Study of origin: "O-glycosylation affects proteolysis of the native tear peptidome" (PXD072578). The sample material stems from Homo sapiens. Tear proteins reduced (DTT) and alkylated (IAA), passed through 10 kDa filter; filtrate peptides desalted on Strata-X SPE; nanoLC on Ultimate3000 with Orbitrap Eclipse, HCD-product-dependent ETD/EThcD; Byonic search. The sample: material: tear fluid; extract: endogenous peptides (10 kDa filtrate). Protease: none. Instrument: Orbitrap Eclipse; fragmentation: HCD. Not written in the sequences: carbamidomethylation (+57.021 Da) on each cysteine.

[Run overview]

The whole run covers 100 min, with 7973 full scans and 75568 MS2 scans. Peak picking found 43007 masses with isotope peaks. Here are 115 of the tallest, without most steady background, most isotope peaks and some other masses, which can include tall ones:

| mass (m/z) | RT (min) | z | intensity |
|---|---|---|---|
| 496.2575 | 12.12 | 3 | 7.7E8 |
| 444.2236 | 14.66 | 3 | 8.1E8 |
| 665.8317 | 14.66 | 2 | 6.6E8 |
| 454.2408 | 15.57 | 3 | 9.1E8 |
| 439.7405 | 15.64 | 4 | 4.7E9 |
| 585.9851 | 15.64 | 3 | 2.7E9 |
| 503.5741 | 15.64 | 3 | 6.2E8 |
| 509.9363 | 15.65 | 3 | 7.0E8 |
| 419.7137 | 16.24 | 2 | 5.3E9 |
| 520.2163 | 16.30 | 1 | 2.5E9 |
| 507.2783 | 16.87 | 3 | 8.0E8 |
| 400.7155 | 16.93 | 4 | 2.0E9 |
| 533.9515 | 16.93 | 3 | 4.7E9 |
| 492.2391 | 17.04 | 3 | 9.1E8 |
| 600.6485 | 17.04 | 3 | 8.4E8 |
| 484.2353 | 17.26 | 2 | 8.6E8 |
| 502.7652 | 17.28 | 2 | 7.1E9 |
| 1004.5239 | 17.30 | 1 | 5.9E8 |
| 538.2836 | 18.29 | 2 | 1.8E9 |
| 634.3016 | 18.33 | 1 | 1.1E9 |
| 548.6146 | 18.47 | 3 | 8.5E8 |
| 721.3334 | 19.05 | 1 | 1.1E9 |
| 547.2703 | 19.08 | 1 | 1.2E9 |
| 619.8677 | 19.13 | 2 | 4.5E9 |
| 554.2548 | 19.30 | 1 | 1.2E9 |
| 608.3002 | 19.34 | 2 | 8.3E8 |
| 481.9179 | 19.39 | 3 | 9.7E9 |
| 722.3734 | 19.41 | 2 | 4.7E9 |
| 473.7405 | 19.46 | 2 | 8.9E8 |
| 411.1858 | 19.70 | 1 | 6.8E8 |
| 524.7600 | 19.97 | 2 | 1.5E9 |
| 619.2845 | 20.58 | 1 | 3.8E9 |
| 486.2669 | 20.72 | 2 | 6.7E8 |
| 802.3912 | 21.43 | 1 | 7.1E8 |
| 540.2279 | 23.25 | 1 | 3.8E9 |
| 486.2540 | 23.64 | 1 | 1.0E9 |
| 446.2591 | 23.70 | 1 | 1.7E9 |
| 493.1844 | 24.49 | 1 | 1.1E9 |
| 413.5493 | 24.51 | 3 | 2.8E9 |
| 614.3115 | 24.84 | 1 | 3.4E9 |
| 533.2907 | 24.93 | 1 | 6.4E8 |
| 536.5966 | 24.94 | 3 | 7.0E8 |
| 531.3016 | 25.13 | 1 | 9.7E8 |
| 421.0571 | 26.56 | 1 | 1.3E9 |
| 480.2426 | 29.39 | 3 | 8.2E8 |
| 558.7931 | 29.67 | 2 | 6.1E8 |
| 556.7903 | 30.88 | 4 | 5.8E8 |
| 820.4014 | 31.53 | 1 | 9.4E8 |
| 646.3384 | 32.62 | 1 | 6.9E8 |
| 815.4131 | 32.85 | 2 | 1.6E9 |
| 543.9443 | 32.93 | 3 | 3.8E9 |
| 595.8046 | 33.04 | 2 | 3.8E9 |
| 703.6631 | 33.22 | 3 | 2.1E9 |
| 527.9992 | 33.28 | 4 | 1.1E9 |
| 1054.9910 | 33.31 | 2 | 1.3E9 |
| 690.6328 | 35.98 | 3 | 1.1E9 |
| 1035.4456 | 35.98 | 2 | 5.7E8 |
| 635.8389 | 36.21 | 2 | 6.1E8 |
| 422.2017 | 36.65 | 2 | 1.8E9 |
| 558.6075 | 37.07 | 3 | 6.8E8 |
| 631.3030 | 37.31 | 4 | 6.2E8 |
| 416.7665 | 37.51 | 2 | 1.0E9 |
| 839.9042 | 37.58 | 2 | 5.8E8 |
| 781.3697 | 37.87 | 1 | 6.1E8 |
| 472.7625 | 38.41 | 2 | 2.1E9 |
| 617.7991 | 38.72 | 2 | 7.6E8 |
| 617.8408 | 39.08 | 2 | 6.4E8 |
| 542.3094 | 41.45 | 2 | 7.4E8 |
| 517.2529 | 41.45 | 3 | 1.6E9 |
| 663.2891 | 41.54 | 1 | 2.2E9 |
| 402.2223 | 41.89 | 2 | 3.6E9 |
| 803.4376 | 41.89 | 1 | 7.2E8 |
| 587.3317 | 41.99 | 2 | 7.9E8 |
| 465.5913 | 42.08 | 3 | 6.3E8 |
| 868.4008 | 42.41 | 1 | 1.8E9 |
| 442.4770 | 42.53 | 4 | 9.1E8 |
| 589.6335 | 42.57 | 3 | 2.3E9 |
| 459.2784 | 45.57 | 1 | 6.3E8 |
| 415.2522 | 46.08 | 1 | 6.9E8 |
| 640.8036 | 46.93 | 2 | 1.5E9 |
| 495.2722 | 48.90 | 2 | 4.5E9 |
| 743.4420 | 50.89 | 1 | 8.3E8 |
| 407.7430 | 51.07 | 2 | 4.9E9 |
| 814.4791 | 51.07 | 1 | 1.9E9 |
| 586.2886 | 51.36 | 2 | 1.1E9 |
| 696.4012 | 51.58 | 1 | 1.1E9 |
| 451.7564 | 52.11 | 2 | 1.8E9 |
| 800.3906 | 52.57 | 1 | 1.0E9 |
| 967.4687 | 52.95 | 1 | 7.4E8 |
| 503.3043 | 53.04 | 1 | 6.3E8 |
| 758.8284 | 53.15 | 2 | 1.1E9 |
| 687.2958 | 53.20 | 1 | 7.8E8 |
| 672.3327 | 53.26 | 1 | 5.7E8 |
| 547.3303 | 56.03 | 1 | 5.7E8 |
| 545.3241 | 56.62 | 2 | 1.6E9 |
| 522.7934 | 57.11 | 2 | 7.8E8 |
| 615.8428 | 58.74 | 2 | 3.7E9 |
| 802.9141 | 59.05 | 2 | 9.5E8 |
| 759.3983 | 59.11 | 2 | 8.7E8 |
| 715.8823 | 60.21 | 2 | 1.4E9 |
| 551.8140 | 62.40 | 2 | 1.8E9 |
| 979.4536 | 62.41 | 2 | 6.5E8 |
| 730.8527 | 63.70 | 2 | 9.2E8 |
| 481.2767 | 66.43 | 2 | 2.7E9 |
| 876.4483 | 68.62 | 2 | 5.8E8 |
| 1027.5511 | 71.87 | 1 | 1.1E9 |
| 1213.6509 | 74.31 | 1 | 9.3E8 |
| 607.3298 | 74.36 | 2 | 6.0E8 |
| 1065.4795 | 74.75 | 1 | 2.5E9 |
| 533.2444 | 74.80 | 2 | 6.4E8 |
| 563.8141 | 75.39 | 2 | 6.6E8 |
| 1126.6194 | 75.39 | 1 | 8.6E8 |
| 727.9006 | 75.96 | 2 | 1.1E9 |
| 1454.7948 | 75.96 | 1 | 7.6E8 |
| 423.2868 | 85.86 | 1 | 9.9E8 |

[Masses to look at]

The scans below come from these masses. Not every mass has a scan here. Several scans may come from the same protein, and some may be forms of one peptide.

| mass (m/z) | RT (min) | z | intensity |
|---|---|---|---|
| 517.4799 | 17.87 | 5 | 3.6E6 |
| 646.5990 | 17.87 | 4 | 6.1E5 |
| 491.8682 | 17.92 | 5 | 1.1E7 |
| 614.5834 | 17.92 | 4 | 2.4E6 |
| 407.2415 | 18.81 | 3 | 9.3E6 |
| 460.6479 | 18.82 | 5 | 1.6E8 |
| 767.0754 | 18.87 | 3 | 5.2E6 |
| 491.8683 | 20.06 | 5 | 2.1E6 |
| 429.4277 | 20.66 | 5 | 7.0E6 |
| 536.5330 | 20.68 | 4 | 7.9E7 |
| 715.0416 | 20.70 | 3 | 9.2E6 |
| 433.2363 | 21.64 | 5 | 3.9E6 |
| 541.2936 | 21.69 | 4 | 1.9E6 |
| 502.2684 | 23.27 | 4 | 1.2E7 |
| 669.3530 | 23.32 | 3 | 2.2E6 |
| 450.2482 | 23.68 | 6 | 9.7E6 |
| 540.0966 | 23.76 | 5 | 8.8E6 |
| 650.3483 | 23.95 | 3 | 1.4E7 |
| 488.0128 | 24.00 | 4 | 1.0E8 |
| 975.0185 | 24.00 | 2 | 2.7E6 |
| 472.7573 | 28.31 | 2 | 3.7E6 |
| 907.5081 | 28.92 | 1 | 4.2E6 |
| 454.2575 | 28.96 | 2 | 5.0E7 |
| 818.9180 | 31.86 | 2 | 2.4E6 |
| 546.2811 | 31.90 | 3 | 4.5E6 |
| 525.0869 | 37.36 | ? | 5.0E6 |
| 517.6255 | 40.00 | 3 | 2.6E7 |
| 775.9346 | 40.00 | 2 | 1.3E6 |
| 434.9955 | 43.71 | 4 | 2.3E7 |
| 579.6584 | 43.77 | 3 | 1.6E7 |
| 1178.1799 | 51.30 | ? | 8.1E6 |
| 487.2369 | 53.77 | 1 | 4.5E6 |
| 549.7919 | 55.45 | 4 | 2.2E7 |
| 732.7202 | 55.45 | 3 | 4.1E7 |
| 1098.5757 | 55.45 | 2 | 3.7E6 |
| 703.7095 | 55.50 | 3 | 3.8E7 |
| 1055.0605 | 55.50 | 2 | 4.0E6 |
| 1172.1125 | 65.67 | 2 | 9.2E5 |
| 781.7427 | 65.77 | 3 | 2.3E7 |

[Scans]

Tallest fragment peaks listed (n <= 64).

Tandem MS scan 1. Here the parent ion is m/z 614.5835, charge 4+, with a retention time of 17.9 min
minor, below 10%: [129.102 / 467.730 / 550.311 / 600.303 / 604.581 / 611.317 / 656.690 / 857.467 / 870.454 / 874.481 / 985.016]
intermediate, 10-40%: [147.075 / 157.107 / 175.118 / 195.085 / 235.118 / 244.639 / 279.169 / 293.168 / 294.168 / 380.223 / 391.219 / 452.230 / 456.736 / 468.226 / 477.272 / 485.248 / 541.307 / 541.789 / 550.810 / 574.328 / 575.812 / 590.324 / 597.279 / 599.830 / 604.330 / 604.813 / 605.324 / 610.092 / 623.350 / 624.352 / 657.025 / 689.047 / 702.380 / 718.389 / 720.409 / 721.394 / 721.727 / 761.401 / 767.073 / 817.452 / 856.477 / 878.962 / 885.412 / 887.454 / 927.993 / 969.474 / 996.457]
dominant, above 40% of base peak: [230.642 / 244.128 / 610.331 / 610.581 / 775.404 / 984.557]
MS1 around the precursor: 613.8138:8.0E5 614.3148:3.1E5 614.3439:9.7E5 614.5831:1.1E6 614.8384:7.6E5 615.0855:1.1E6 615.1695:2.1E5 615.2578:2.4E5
Ranked matches:
  RHPPPPPFQNQQRPPRRGHR 0.90
Protein: Proline-rich protein 4 (PRR4, Q16378)
Assignments:
157.11  y1-H2O
175.12  y1
244.64  b4++
293.17  b5++
294.17  b2
391.22  b3
610.09  precursor-H2O++++
610.33  precursor-NH3++++
610.58  precursor-NH3++++ iso1
656.69  y16+++
657.03  y16+++ iso1
689.05  y17+++
721.39  y18+++
721.73  y18+++ iso1
767.07  y19+++
878.96  b15-H2O++

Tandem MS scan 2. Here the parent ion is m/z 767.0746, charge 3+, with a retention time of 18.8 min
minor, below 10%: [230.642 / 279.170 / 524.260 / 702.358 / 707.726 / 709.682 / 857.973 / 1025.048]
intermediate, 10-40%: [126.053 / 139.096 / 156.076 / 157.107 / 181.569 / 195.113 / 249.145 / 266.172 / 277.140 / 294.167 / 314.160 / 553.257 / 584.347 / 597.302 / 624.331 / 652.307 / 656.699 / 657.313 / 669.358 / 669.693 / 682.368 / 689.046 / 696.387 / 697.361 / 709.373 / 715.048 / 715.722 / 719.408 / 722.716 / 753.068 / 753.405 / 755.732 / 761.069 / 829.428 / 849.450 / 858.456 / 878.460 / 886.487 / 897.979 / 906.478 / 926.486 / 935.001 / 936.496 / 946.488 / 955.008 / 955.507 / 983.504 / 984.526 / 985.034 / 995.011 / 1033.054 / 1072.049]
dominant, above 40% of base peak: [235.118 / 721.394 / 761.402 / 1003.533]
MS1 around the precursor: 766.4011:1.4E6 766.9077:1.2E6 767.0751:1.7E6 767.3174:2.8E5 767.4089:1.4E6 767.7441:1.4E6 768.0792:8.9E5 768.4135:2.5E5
Ranked matches:
  RHPPPPPFQNQQRPPRRGH 0.90
Protein: Proline-rich protein 4 (PRR4, Q16378)
Assignments:
156.08  y1
266.17  a2
277.14  b2-NH3
294.17  b2
669.36  y17+++
669.69  y17+++ iso1
682.37  b6
719.41  y6
761.07  precursor-H2O+++
761.40  precursor-NH3+++
849.45  y14-NH3++
897.98  y15-NH3++
906.48  y15++
926.49  b8
946.49  y16-NH3++
955.01  y16++
955.51  y16++ iso1
995.01  y17-NH3++
1003.53  y17++
1072.05  y18++

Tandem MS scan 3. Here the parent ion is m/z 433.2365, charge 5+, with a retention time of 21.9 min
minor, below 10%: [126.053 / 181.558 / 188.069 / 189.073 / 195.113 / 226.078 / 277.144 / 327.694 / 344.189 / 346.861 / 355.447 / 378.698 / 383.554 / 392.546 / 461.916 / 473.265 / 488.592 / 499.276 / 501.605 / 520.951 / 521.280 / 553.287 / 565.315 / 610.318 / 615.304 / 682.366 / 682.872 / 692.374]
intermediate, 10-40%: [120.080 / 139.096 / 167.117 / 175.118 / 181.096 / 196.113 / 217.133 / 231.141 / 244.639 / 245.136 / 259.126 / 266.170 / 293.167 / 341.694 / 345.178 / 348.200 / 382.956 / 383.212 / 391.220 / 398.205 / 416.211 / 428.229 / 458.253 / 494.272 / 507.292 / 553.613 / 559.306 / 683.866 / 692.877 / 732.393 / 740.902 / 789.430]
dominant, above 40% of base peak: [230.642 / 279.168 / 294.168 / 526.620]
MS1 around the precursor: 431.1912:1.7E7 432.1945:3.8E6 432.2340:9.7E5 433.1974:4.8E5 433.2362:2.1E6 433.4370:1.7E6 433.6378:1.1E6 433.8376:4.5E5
Compared with scan 1, this peptide measures about 293.16 Da lighter. Shared peaks include scan 1's b2, b3, b4++ and b5++.
Ranked matches:
  RHPPPPPFQNQQRPPRRG 0.90
Protein: Proline-rich protein 4 (PRR4, Q16378)
Assignments:
120.08  immonium F
167.12  internal PP-CO
195.11  internal PP
196.11  b3++
244.64  b4++
266.17  a2
277.14  b2-NH3
293.17  b5++
294.17  b2
341.69  b6++
391.22  b3
461.92  y11+++
494.27  y12+++
526.62  y13+++
565.32  y5-NH3
610.32  y10-NH3++
682.37  b6
683.87  y11-NH3++
692.37  y11++
692.88  y11++ iso1
732.39  y12-NH3++
740.90  y12++
789.43  y13++

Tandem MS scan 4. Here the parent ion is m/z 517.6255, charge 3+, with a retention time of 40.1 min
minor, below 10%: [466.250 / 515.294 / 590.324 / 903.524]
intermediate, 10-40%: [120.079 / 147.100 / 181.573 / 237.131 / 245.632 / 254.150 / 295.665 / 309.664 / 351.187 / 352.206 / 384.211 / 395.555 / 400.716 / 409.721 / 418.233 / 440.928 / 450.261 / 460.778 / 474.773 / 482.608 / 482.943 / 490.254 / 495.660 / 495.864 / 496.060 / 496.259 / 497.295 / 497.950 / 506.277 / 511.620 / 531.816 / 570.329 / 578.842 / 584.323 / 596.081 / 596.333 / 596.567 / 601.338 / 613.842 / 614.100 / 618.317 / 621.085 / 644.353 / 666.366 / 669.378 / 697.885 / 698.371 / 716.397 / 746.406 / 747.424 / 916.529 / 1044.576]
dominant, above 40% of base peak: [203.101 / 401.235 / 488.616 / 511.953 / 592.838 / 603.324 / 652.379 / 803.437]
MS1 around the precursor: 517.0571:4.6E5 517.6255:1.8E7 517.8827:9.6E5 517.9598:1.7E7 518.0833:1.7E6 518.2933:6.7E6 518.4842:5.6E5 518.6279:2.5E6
Ranked matches:
  RGHRQLSLPRFPS 0.99
Protein: Proline-rich protein 4 (PRR4, Q16378)
Assignments:
120.08  immonium F
203.10  y2
245.63  b4-NH3++
254.15  b4++
309.66  b5-NH3++
351.19  b3
409.72  b7-NH3++
418.23  b7++
450.26  y8-NH3++
474.77  b8++
490.25  b4-NH3
506.28  y4
511.62  precursor-H2O+++
511.95  precursor-NH3+++
592.84  b10-NH3++
603.32  y5
618.32  b5-NH3
666.37  b11-NH3++
669.38  y11++
697.89  y12++
716.40  y6
803.44  y7
916.53  y8
1044.58  y9

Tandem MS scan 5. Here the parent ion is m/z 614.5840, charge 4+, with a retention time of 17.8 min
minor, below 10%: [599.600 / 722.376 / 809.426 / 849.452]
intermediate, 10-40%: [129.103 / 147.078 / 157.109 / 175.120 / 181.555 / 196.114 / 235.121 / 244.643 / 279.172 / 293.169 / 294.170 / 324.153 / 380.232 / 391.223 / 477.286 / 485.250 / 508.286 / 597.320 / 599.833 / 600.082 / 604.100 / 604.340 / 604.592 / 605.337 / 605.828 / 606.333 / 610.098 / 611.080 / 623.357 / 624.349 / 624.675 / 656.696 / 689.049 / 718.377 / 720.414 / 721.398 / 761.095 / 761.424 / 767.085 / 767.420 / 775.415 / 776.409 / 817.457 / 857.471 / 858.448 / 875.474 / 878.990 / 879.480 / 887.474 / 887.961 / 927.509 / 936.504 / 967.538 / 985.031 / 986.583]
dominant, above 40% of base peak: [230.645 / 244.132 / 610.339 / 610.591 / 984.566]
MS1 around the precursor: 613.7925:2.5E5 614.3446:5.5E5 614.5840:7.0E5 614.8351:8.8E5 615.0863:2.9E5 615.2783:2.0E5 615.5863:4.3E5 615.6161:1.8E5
The same precursor as scan 1 and at about the same time. Recurring here: that scan's b3, b4++, b5++, y1, y16+++, y17+++, y18+++ and y19+++.
Ranked matches:
  RHPPPPPFQNQQRPPRRGHR 0.90
Protein: Proline-rich protein 4 (PRR4, Q16378)
Assignments:
157.11  y1-H2O
175.12  y1
196.11  b3++
244.64  b4++
293.17  b5++
294.17  b2
391.22  b3
508.29  y4-NH3
610.10  precursor-H2O++++
610.34  precursor-NH3++++
610.59  precursor-NH3++++ iso1
624.35  y15+++
656.70  y16+++
689.05  y17+++
721.40  y18+++
761.10  b19+++
761.42  b7-H2O
767.09  y19+++
767.42  y19+++ iso1
887.47  y14++
887.96  b15++
927.51  y15-NH3++

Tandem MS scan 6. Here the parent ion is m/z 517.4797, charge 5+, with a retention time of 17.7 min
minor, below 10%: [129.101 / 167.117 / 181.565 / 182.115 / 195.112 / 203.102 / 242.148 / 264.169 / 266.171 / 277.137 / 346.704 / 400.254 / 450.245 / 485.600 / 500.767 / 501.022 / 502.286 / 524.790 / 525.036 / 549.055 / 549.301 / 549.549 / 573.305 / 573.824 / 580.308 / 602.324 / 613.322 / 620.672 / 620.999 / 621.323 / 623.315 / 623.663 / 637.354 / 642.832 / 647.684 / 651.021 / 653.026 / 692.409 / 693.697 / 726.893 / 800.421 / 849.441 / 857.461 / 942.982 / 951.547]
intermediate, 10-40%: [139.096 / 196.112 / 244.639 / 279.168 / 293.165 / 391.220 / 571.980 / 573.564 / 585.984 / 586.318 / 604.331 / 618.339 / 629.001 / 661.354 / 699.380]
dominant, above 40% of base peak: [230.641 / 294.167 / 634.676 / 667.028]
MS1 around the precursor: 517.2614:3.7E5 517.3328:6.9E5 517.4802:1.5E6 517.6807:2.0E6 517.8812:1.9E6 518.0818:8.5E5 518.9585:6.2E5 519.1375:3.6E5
Relative to scan 5, this peptide measures about 128.06 Da heavier. Recurring here: that scan's b2, b3, b3++, b4++ and b5++. Shifted by that mass, divided by the ion's charge: scan 5's y15+++ to 667.03 (y16+++ here), y16+++ to 699.38 (y17+++ here).
Ranked matches:
  RHPPPPPFQNQQRPPRRGHRQ 0.90
Protein: Proline-rich protein 4 (PRR4, Q16378)
Assignments:
167.12  internal PP-CO
195.11  internal PP
196.11  b3++
244.64  b4++
266.17  a2
277.14  b2-NH3
293.17  b5++
294.17  b2
391.22  b3
502.29  y8++
602.32  y14+++
634.68  y15+++
667.03  y16+++
699.38  y17+++
942.98  y15-NH3++

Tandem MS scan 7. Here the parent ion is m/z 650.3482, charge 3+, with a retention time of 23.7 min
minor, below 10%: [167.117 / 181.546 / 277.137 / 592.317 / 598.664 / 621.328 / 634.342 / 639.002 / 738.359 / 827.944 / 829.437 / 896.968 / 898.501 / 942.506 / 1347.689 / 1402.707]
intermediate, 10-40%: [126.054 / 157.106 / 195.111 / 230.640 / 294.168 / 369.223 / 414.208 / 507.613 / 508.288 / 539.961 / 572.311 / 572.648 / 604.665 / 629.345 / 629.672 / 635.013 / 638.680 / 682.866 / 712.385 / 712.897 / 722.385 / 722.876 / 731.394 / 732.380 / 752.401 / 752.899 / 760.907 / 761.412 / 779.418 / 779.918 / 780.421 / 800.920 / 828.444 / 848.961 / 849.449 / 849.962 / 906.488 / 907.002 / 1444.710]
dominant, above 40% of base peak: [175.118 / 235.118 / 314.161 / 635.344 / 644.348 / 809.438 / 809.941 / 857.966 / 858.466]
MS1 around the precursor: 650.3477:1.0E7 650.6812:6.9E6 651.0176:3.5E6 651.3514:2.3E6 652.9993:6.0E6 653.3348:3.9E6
Ranked matches: no reliable match

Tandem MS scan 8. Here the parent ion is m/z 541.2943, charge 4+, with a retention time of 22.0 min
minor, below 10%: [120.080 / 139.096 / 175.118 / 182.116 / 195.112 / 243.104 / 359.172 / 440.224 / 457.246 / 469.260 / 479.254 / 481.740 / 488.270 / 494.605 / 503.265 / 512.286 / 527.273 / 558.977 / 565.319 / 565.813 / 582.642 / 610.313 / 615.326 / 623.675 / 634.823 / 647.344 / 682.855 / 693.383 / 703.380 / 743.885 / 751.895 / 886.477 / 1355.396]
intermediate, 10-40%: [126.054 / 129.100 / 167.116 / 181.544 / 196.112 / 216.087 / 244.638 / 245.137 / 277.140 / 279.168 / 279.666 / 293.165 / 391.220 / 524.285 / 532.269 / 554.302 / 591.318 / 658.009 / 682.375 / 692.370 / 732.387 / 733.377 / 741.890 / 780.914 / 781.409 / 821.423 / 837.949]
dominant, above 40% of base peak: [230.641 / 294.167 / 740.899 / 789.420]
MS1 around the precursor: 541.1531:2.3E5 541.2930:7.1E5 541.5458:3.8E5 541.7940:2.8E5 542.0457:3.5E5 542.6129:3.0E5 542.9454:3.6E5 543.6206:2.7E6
The same neutral mass as scan 3, at another charge and at about the same time. Recurring here: scan 3's b3, b3++, b4++, b5++, b6, y11++, y12++ and y13++.
Ranked matches:
  RHPPPPPFQNQQRPPRRG 0.90
Protein: Proline-rich protein 4 (PRR4, Q16378)
Assignments:
120.08  immonium F
167.12  internal PP-CO
195.11  internal PP
196.11  b3++
244.64  b4++
277.14  b2-NH3
293.17  b5++
294.17  b2
391.22  b3
488.27  b4
558.98  y14+++
565.32  y5-NH3
591.32  y15+++
610.31  y10-NH3++
623.68  y16+++
682.38  b6
692.37  y11++
732.39  y12-NH3++
740.90  y12++
780.91  y13-NH3++
781.41  y13-NH3++ iso1
789.42  y13++
837.95  y14++
886.48  y15++

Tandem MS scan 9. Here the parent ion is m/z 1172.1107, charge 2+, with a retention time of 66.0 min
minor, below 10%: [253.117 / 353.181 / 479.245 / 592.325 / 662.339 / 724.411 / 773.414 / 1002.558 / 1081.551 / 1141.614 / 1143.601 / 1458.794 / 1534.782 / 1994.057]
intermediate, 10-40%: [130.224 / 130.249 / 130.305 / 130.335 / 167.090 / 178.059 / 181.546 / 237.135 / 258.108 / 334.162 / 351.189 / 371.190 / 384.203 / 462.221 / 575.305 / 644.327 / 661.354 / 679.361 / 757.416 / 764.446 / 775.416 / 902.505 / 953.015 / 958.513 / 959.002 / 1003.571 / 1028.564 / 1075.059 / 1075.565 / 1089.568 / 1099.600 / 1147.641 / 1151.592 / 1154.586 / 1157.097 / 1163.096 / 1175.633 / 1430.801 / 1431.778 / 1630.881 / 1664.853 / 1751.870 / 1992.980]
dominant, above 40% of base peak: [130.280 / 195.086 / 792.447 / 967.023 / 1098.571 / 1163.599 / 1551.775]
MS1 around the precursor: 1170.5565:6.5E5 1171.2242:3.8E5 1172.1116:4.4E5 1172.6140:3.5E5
Ranked matches:
  GHRQLSLPRFPSVSLQEASSF 0.99
Protein: Proline-rich protein 4 (PRR4, Q16378)
Assignments:
167.09  a2
195.09  b2
253.12  y2
258.11  internal QE
334.16  b3-NH3
351.19  b3
353.18  internal LQE-H2O
371.19  internal LQE
462.22  b4-NH3
479.25  b4
575.31  b5-NH3
592.33  b5
661.35  b6-H2O
662.34  b6-NH3
679.36  b6
764.45  a7
773.41  b14-NH3++
775.42  b7-NH3
792.45  b7
902.51  b16++
958.51  b17-NH3++
967.02  b17++
1002.56  b18++
1028.56  b9-NH3
1075.06  y19++
1075.57  y19++ iso1
1089.57  b20++
1143.60  y20++
1163.10  precursor-H2O++
1163.60  precursor-NH3++
1175.63  b10-NH3
1458.79  b13-NH3
1551.78  y14
1664.85  y15
1751.87  y16

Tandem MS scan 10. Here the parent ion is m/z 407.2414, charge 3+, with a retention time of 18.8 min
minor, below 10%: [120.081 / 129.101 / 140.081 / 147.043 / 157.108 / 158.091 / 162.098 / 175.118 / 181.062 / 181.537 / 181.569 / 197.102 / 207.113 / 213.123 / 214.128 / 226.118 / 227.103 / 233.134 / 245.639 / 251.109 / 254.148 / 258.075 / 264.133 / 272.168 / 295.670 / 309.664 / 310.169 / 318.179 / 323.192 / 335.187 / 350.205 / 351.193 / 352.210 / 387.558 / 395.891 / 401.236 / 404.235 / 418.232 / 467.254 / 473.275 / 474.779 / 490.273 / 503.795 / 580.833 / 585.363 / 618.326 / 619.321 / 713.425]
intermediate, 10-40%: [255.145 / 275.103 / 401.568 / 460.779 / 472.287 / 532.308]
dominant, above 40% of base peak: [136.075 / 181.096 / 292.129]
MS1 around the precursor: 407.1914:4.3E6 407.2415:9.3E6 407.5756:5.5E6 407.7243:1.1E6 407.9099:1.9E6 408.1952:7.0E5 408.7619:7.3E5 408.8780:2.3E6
Compared with scan 4, this peptide measures about 331.15 Da lighter. Recurring here: scan 4's b3, b4++, b7++ and b8++. Shifted by that mass, divided by the ion's charge: scan 4's y5 to 272.17 (y2 here), y7 to 472.29 (y4 here), y8 to 585.36 (y5 here), y9 to 713.43 (y6 here), y11++ to 503.80 (y8++ here).
Ranked matches:
  RGHRQLSLPR 0.99
Protein: Proline-rich protein 4 (PRR4, Q16378)
Assignments:
157.11  y1-H2O
158.09  y1-NH3
175.12  y1
197.10  b2-NH3
214.13  b2
245.64  b4-NH3++
254.15  b4++
255.15  y2-NH3
272.17  y2
309.66  b5-NH3++
318.18  b5++
323.19  a3
351.19  b3
401.24  precursor-H2O+++
401.57  precursor-NH3+++
418.23  b7++
472.29  y4
474.78  b8++
490.27  b4-NH3
503.80  y8++
532.31  y9++
585.36  y5
618.33  b5-NH3
713.43  y6

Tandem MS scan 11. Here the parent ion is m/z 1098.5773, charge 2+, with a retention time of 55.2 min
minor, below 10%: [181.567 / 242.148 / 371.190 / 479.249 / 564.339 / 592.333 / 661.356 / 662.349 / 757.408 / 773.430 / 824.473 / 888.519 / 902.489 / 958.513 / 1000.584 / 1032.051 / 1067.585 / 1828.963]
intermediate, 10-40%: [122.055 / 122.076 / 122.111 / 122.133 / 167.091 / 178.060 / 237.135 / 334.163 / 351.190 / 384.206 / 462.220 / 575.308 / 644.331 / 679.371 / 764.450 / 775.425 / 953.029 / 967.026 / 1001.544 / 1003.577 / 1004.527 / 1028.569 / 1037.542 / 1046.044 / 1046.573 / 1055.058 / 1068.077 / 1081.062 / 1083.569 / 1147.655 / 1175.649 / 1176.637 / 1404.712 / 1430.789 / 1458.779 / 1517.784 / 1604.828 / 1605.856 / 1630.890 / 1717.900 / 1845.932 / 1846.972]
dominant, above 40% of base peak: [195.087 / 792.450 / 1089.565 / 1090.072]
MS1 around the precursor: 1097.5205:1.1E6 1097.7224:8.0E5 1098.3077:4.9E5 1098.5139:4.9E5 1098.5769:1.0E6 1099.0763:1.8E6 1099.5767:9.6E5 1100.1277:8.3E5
Relative to scan 9, this peptide measures about 147.07 Da lighter. Recurring here: scan 9's b2, b3, b4, b5, b6, b7, b16++ and b17++. Moved by the same mass, divided by the ion's charge: scan 9's y14 to 1404.71 (y13 here), y15 to 1517.78 (y14 here), y16 to 1604.83 (y15 here), y19++ to 1001.54 (y18++ here).
Ranked matches:
  GHRQLSLPRFPSVSLQEASS 0.90
Protein: Proline-rich protein 4 (PRR4, Q16378)
Assignments:
167.09  a2
195.09  b2
242.15  internal QL
334.16  b3-NH3
351.19  b3
371.19  internal LQE
462.22  b4-NH3
479.25  b4
564.34  a5
575.31  b5-NH3
592.33  b5
661.36  b6-H2O
662.35  b6-NH3
679.37  b6
764.45  a7
773.43  b14-NH3++
775.43  b7-NH3
792.45  b7
902.49  b16++
958.51  b17-NH3++
967.03  b17++
1001.54  y18++
1028.57  b9-NH3
1037.54  b19-NH3++
1046.04  b19++
1089.57  precursor-H2O++
1090.07  precursor-NH3++
1175.65  b10-NH3
1404.71  y13
1458.78  b13-NH3
1517.78  y14
1604.83  y15
1717.90  y16
1828.96  y17-NH3

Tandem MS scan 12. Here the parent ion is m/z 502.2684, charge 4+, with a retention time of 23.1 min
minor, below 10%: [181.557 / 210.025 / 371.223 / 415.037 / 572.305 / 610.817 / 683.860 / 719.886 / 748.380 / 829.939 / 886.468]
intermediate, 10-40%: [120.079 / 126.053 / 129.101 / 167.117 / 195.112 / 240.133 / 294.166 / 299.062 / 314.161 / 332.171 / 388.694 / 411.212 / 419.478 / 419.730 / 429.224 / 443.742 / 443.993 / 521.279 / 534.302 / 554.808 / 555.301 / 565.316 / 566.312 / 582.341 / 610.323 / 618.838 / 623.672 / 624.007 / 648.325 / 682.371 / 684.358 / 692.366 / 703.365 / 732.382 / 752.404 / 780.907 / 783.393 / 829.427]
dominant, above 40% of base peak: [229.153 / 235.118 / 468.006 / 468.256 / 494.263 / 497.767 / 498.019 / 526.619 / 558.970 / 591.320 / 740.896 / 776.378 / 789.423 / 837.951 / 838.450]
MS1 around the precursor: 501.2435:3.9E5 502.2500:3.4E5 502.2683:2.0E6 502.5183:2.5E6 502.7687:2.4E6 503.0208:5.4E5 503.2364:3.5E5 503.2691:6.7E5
Relative to scan 3, the neutral mass is about 156.10 Da lighter. Shared peaks include scan 3's y11++, y12++, y12+++, y13++ and y13+++. Shifted by that mass: scan 3's b3 to 235.12 (b2 here).
Ranked matches:
  HPPPPPFQNQQRPPRRG 0.99
Protein: Proline-rich protein 4 (PRR4, Q16378)
Assignments:
120.08  immonium F
167.12  internal PP-CO
195.11  internal PP
235.12  b2
314.16  b3-H2O
332.17  b3
411.21  b4-H2O
419.48  y14++++
419.73  y14++++ iso1
429.22  b4
443.74  y15++++
443.99  y15++++ iso1
468.01  y16++++
468.26  y16++++ iso1
494.26  y12+++
497.77  precursor-H2O++++
498.02  precursor-NH3++++
526.62  y13+++
554.81  y9++
558.97  y14+++
565.32  y5-NH3
582.34  y5
591.32  y15+++
610.32  y10-NH3++
618.84  y10++
623.67  y16+++
624.01  y16+++ iso1
683.86  y11-NH3++
684.36  y11-NH3++ iso1
692.37  y11++
732.38  y12-NH3++
740.90  y12++
780.91  y13-NH3++
789.42  y13++
829.43  y14-NH3++
837.95  y14++
838.45  y14++ iso1
886.47  y15++

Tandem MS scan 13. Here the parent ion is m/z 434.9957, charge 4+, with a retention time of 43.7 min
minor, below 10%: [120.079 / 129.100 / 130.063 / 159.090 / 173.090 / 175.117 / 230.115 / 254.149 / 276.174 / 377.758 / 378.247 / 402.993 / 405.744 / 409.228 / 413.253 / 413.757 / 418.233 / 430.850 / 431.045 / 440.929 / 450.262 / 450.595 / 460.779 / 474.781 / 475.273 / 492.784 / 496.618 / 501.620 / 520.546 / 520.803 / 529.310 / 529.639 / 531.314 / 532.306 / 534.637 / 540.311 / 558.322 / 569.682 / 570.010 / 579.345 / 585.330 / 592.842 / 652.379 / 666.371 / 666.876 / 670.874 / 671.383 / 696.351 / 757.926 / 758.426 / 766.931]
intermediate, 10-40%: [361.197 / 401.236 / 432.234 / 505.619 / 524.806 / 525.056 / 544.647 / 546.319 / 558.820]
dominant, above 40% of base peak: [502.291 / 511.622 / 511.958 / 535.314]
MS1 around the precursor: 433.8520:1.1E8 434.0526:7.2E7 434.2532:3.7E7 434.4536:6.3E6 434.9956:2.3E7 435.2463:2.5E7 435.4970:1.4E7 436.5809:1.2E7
Relative to scan 4, this peptide measures about 186.10 Da heavier. Recurring here: scan 4's b4++, b7++ and b8++.
Ranked matches:
  RGHRQLSLPRFPSVS 0.90
Protein: Proline-rich protein 4 (PRR4, Q16378)
Assignments:
120.08  immonium F
254.15  b4++
401.24  b10+++
409.23  b7-H2O++
418.23  b7++
450.26  b11+++
450.60  b11+++ iso1
474.78  b8++
511.62  b13+++
511.96  b13+++ iso1
535.31  internal HRQL
544.65  b14+++
592.84  b10-NH3++
666.37  b11-NH3++
666.88  b11-NH3++ iso1
757.93  b13-H2O++
758.43  b13-NH3++
766.93  b13++

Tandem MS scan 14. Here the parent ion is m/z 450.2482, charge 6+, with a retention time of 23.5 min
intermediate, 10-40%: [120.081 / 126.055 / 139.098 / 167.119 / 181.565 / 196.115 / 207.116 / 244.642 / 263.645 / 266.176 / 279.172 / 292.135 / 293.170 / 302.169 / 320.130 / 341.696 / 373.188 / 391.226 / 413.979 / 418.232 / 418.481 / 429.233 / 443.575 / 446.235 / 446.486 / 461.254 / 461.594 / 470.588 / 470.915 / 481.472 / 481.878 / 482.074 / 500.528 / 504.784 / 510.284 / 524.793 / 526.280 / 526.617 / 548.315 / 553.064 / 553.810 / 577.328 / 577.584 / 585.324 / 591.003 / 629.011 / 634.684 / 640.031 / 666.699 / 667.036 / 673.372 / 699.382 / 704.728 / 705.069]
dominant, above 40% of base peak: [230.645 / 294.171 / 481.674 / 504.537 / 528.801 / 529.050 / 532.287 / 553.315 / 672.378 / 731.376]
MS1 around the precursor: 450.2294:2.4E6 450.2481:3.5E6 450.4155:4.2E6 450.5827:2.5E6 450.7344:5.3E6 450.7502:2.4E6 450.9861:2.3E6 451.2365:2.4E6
Compared with scan 6, this peptide measures about 113.08 Da heavier. The peaks in common include that scan's b2, b3, b3++, b4++ and b5++. Shifted by that mass, divided by the ion's charge: scan 6's y14+++ to 640.03 (y15+++ here), y15+++ to 672.38 (y16+++ here), y16+++ to 704.73 (y17+++ here).
Ranked matches:
  RHPPPPPFQNQQRPPRRGHRQL 0.90
Protein: Proline-rich protein 4 (PRR4, Q16378)
Assignments:
120.08  immonium F
196.12  b3++
244.64  b4++
266.18  a2
293.17  b5++
294.17  b2
341.70  b6++
391.23  b3
429.23  internal HPPP
510.28  internal QQRP
548.32  y13+++
585.32  b5
591.00  y14+++
640.03  y15+++
672.38  y16+++
704.73  y17+++
705.07  y17+++ iso1

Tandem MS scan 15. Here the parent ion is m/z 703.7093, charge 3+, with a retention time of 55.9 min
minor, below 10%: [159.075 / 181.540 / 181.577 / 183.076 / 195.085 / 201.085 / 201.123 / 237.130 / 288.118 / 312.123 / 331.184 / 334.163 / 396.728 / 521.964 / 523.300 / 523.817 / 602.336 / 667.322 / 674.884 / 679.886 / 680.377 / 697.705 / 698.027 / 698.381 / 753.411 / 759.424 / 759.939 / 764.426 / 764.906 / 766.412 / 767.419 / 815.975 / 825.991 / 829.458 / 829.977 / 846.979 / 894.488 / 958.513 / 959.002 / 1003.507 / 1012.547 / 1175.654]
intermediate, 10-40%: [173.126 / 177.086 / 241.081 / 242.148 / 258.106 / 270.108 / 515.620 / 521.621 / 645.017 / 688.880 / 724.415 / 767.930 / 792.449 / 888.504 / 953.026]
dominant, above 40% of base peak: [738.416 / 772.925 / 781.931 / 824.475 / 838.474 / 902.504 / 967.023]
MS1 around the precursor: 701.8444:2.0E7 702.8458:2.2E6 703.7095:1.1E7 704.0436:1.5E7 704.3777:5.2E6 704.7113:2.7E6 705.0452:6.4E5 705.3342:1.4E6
Relative to scan 11, this peptide measures about 87.03 Da lighter. Shared peaks include scan 11's b2, b7, b16++ and b17++.
Ranked matches:
  GHRQLSLPRFPSVSLQEAS 0.99
Protein: Proline-rich protein 4 (PRR4, Q16378)
Assignments:
159.08  y2-H2O
177.09  y2
183.08  internal EA-H2O
195.09  b2
201.09  internal EA
201.12  internal LS
242.15  internal QL
258.11  internal QE
288.12  y3-H2O
331.18  b6-H2O++
334.16  b3-NH3
396.73  b7++
523.30  b9++
688.88  b12++
697.71  precursor-H2O+++
738.42  b13++
772.93  b14-H2O++
781.93  b14++
792.45  b7
838.47  b15++
902.50  b16++
958.51  b17-NH3++
967.02  b17++

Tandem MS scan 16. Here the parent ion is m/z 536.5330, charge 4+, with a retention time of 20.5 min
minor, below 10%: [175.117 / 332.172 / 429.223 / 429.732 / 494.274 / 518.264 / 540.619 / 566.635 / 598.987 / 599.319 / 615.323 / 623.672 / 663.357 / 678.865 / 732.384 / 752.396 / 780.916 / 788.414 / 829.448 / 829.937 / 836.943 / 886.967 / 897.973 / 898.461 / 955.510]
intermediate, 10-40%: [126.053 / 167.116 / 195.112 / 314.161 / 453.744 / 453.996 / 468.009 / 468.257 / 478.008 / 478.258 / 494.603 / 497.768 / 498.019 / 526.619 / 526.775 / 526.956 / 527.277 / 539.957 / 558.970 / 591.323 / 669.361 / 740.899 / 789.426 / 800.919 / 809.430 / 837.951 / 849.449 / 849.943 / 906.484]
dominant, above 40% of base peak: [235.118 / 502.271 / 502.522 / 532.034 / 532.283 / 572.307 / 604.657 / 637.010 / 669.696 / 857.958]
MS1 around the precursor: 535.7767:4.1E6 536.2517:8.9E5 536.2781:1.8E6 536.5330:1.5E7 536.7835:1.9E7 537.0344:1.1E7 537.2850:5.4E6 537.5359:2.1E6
Against scan 12, the neutral mass is about 137.06 Da heavier. Recurring here: scan 12's b2, b3 and b4. Shifted by that mass, divided by the ion's charge: that scan's y12++ to 809.43 (y13++ here), y12+++ to 539.96 (y13+++ here), y13++ to 857.96 (y14++ here), y13+++ to 572.31 (y14+++ here), y14++ to 906.48 (y15++ here).
Ranked matches:
  HPPPPPFQNQQRPPRRGH 0.90
Protein: Proline-rich protein 4 (PRR4, Q16378)
Assignments:
195.11  internal PP
235.12  b2
314.16  b3-H2O
332.17  b3
429.22  b4
453.74  y15++++
454.00  y15++++ iso1
478.01  y16++++
478.26  y16++++ iso1
502.27  y17++++
502.52  y17++++ iso1
532.03  precursor-H2O++++
532.28  precursor-NH3++++
539.96  y13+++
572.31  y14+++
604.66  y15+++
637.01  y16+++
663.36  b17+++
669.36  y17+++
669.70  y17+++ iso1
752.40  b7-H2O
800.92  b14-H2O++
809.43  y13++
849.45  y14-NH3++
857.96  y14++
897.97  y15-NH3++
898.46  b8
906.48  y15++

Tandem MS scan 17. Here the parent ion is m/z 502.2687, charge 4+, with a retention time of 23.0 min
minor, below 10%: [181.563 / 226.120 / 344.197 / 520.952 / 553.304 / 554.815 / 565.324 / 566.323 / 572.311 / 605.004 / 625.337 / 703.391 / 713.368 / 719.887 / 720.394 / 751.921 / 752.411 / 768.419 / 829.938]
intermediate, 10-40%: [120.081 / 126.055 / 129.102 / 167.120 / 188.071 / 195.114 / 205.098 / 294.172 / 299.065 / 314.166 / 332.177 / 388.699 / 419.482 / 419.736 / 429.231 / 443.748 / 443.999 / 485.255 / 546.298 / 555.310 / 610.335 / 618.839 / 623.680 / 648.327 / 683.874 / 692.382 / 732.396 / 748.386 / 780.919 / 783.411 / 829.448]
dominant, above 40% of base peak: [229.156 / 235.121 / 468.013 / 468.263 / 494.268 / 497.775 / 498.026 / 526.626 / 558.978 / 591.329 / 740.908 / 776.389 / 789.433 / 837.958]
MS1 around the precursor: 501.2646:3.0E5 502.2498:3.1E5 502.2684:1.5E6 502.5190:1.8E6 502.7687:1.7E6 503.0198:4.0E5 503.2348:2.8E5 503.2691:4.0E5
The same precursor as scan 12 and at about the same time. Shared peaks include scan 12's y13+++, y14++, y14+++, y14++++, y15+++, y15++++, y16+++ and y16++++.
Ranked matches:
  HPPPPPFQNQQRPPRRG 0.99
Protein: Proline-rich protein 4 (PRR4, Q16378)
Assignments:
120.08  immonium F
167.12  internal PP-CO
195.11  internal PP
235.12  b2
314.17  b3-H2O
332.18  b3
419.48  y14++++
419.74  y14++++ iso1
429.23  b4
443.75  y15++++
444.00  y15++++ iso1
468.01  y16++++
468.26  y16++++ iso1
497.78  precursor-H2O++++
498.03  precursor-NH3++++
526.63  y13+++
546.30  y9-NH3++
554.82  y9++
558.98  y14+++
565.32  y5-NH3
591.33  y15+++
610.34  y10-NH3++
623.68  y16+++
683.87  y11-NH3++
692.38  y11++
732.40  y12-NH3++
740.91  y12++
780.92  y13-NH3++
789.43  y13++
829.45  y14-NH3++
837.96  y14++

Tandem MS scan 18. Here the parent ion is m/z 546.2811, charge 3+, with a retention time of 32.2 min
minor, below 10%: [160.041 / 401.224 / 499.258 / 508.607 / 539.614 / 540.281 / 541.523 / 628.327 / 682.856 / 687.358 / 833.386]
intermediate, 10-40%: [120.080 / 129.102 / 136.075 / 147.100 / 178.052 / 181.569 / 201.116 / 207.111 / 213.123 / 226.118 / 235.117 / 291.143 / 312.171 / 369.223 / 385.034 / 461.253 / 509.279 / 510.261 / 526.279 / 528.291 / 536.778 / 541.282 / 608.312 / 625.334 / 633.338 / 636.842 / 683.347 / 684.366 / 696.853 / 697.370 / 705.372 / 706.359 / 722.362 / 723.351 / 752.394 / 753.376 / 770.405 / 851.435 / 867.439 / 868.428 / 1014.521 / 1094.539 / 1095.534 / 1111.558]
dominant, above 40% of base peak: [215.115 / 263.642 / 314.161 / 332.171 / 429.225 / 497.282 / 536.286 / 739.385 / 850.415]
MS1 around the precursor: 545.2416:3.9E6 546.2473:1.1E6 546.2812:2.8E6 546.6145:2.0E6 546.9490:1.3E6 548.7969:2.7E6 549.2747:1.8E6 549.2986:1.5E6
Relative to scan 12, this peptide measures about 369.22 Da lighter. Shared peaks include scan 12's b2, b3 and b4. Shifted by that mass: scan 12's y5 to 213.12 (y2 here).
Ranked matches:
  HPPPPPFQNQQRPP 0.99
Protein: Proline-rich protein 4 (PRR4, Q16378)
Assignments:
120.08  immonium F
213.12  y2
215.12  b4++
235.12  b2
263.64  b5++
312.17  b6++
314.16  b3-H2O
332.17  b3
369.22  y3
429.23  b4
497.28  y4
526.28  b5
536.29  internal PPPPF
540.28  precursor-H2O+++
608.31  y5-NH3
625.33  y5
633.34  internal PPPPPF
722.36  y6-NH3
739.39  y6
752.39  b7-H2O
770.41  b7
850.42  y7-NH3
867.44  y7
1014.52  y8
1094.54  y9-NH3
1095.53  y9-NH3 iso1
1111.56  y9

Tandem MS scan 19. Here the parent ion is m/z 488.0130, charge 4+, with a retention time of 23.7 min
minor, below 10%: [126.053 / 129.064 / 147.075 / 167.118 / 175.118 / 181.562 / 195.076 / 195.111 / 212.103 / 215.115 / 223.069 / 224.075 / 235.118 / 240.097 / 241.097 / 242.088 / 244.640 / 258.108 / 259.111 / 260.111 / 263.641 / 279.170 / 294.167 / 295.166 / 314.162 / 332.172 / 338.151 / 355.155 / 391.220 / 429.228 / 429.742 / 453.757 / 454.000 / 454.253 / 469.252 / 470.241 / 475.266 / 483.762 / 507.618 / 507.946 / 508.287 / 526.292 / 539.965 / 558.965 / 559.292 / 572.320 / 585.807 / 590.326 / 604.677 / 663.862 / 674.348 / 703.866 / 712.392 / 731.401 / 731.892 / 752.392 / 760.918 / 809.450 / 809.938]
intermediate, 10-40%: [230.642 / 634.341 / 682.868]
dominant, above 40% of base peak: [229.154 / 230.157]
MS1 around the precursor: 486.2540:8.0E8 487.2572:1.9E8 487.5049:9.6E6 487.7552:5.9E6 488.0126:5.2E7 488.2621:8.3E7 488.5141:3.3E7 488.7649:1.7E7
Relative to scan 12, this peptide measures about 57.02 Da lighter. Shared peaks include that scan's b2, b3 and b4. Shifted by that mass, divided by the ion's charge: scan 12's y9++ to 526.29 (y8++ here), y10++ to 590.33 (y9++ here), y11++ to 663.86 (y10++ here), y12++ to 712.39 (y11++ here), y12+++ to 475.27 (y11+++ here).
Ranked matches:
  HPPPPPFQNQQRPPRR 0.90
Protein: Proline-rich protein 4 (PRR4, Q16378)
Assignments:
175.12  y1
215.12  b4++
235.12  b2
263.64  b5++
314.16  b3-H2O
332.17  b3
429.23  b4
475.27  y11+++
483.76  precursor-NH3++++
507.62  y12+++
526.29  y8++
539.97  y13+++
572.32  y14+++
590.33  y9++
663.86  y10++
703.87  b12-H2O++
712.39  y11++
752.39  b7-H2O
760.92  y12++
809.45  y13++

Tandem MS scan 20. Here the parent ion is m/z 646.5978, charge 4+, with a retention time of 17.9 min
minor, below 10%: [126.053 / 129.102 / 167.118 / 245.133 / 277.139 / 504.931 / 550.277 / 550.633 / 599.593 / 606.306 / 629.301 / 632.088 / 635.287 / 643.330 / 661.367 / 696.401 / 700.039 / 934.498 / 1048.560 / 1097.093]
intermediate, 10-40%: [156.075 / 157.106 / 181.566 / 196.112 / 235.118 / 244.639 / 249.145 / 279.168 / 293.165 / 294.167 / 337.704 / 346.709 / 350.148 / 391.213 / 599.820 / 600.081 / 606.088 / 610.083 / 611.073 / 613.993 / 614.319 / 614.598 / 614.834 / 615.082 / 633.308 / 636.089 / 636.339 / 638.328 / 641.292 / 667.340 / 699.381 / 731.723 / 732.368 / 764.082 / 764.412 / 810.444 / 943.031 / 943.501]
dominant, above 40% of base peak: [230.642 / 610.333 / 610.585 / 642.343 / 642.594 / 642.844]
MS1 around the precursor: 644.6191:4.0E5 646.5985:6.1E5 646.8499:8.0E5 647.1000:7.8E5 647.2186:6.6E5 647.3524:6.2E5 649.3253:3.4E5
The same neutral mass as scan 6, at another charge and at about the same time. The peaks in common include that scan's b2, b3, b3++, b4++, b5++ and y17+++.
Ranked matches:
  RHPPPPPFQNQQRPPRRGHRQ 0.60
  something unlisted 0.40
Protein: Proline-rich protein 4 (PRR4, Q16378), if the peptide is right
Assignments:
196.11  b3++
244.64  b4++
277.14  b2-NH3
293.17  b5++
294.17  b2
391.21  b3
636.34  y5-NH3
642.34  precursor-NH3++++
642.59  precursor-NH3++++ iso1
642.84  precursor-NH3++++ iso2
699.38  y17+++
731.72  y18+++
764.08  y19+++
764.41  y19+++ iso1
1048.56  y17++
1097.09  y18++

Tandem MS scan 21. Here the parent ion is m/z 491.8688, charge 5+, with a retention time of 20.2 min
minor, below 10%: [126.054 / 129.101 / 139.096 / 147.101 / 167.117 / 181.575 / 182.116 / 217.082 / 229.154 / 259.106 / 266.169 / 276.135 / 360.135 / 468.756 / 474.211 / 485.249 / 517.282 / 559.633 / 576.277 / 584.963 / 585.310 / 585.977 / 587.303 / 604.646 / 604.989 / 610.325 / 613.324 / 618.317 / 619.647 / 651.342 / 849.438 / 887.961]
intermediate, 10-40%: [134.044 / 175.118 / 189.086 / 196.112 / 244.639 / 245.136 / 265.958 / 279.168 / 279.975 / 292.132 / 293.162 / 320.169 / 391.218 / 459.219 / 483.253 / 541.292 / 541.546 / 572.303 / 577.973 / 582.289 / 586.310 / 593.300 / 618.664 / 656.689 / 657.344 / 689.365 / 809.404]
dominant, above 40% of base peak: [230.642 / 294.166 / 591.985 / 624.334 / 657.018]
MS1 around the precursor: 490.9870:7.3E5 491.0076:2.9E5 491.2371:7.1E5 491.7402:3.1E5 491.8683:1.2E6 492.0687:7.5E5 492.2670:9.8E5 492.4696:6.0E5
The same neutral mass as scan 5, in a different charge state, but 2 min later. Shared peaks include scan 5's b3, b3++, b4++, b5++, b15++, y1, y15+++ and y16+++.
Ranked matches:
  RHPPPPPFQNQQRPPRRGHR 0.90
Protein: Proline-rich protein 4 (PRR4, Q16378)
Assignments:
175.12  y1
196.11  b3++
244.64  b4++
266.17  a2
293.16  b5++
294.17  b2
391.22  b3
559.63  y13+++
591.99  y14+++
624.33  y15+++
656.69  y16+++
657.02  y16+++ iso1
887.96  b15++

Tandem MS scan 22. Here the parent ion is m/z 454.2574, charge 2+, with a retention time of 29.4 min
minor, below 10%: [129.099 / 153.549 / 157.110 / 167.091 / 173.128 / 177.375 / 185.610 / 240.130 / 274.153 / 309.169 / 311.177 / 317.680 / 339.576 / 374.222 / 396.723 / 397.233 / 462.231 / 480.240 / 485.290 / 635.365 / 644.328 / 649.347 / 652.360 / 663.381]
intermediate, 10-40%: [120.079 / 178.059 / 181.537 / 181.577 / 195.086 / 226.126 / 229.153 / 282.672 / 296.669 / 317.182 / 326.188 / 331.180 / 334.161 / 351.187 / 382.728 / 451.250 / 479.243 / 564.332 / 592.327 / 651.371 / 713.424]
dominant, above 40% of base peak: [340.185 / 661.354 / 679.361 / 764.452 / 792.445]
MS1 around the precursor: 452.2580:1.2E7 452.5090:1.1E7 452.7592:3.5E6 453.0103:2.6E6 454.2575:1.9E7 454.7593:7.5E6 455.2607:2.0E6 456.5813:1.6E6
Compared with scan 15, this peptide measures about 1201.61 Da lighter. The peaks in common include that scan's b2, b7 and b7++.
Ranked matches:
  GHRQLSLP 0.90
Protein: Proline-rich protein 4 (PRR4, Q16378)
Assignments:
167.09  a2
195.09  b2
229.15  y2
240.13  b4++
296.67  b5++
331.18  b6-H2O++
334.16  b3-NH3
340.19  b6++
351.19  b3
396.72  b7++
451.25  a4
479.24  b4
564.33  a5
592.33  b5
661.35  b6-H2O
679.36  b6
713.42  y6
764.45  a7
792.45  b7

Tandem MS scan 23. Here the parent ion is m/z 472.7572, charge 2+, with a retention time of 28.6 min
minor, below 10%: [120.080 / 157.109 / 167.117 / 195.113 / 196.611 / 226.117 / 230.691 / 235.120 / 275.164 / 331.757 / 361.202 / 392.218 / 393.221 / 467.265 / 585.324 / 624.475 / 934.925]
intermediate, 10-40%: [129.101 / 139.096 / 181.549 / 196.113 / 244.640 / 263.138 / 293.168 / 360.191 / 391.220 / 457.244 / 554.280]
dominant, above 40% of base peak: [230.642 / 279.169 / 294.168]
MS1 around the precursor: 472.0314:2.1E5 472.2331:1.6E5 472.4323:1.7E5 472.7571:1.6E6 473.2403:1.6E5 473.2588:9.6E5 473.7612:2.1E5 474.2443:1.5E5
Relative to scan 3, this peptide measures about 1217.65 Da lighter. Shared peaks include scan 3's b2, b3, b4++ and b5++.
Ranked matches:
  RHPPPPPF 0.99
Protein: Proline-rich protein 4 (PRR4, Q16378)
Assignments:
120.08  immonium F
244.64  b4++
263.14  y2
293.17  b5++
294.17  b2
360.19  y3
391.22  b3
457.24  y4
585.32  b5

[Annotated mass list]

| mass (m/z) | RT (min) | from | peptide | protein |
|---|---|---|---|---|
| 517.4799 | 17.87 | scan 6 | RHPPPPPFQNQQRPPRRGHRQ | PRR4 |
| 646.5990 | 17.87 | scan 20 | RHPPPPPFQNQQRPPRRGHRQ (uncertain) | PRR4, if the peptide is right |
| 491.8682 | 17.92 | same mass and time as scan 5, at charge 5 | RHPPPPPFQNQQRPPRRGHR | PRR4 |
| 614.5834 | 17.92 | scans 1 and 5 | RHPPPPPFQNQQRPPRRGHR | PRR4 |
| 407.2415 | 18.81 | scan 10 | RGHRQLSLPR | PRR4 |
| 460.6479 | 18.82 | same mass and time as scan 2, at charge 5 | RHPPPPPFQNQQRPPRRGH | PRR4 |
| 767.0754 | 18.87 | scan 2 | RHPPPPPFQNQQRPPRRGH | PRR4 |
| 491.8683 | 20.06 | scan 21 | RHPPPPPFQNQQRPPRRGHR | PRR4 |
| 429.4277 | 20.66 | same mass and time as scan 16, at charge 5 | HPPPPPFQNQQRPPRRGH | PRR4 |
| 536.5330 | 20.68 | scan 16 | HPPPPPFQNQQRPPRRGH | PRR4 |
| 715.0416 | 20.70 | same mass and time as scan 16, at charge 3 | HPPPPPFQNQQRPPRRGH | PRR4 |
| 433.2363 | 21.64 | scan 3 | RHPPPPPFQNQQRPPRRG | PRR4 |
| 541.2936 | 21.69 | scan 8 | RHPPPPPFQNQQRPPRRG | PRR4 |
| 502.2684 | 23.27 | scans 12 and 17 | HPPPPPFQNQQRPPRRG | PRR4 |
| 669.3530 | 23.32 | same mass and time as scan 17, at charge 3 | HPPPPPFQNQQRPPRRG | PRR4 |
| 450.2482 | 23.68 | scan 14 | RHPPPPPFQNQQRPPRRGHRQL | PRR4 |
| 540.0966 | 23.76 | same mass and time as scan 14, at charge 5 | RHPPPPPFQNQQRPPRRGHRQL | PRR4 |
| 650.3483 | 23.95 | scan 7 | unassigned | - |
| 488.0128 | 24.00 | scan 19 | HPPPPPFQNQQRPPRR | PRR4 |
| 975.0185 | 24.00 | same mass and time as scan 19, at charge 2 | HPPPPPFQNQQRPPRR | PRR4 |
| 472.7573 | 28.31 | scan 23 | RHPPPPPF | PRR4 |
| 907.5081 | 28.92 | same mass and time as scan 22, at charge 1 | GHRQLSLP | PRR4 |
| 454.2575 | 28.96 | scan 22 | GHRQLSLP | PRR4 |
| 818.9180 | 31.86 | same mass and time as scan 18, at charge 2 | HPPPPPFQNQQRPP | PRR4 |
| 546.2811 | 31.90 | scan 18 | HPPPPPFQNQQRPP | PRR4 |
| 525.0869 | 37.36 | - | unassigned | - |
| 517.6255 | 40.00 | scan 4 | RGHRQLSLPRFPS | PRR4 |
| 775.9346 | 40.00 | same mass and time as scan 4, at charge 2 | RGHRQLSLPRFPS | PRR4 |
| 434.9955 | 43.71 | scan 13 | RGHRQLSLPRFPSVS | PRR4 |
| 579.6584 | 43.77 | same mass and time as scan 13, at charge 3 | RGHRQLSLPRFPSVS | PRR4 |
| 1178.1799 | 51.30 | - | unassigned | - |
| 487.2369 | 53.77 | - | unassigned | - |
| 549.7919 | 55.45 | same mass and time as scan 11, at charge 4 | GHRQLSLPRFPSVSLQEASS | PRR4 |
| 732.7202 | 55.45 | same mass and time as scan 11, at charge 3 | GHRQLSLPRFPSVSLQEASS | PRR4 |
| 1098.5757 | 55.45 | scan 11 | GHRQLSLPRFPSVSLQEASS | PRR4 |
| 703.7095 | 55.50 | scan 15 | GHRQLSLPRFPSVSLQEAS | PRR4 |
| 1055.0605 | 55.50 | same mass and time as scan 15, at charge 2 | GHRQLSLPRFPSVSLQEAS | PRR4 |
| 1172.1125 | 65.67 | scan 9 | GHRQLSLPRFPSVSLQEASSF | PRR4 |
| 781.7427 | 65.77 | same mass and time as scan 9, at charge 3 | GHRQLSLPRFPSVSLQEASSF | PRR4 |

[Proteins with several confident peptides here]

- Scans 1, 2, 3, 4, 5, 6, 8, 9, 10, 11, 12, 13, 14, 15, 16, 17, 18, 19, 21, 22 and 23: 17 peptides of Proline-rich protein 4 (PRR4, Q16378). These scans cover residues 81-118 of its 134 residues. Scan 20 may belong here too.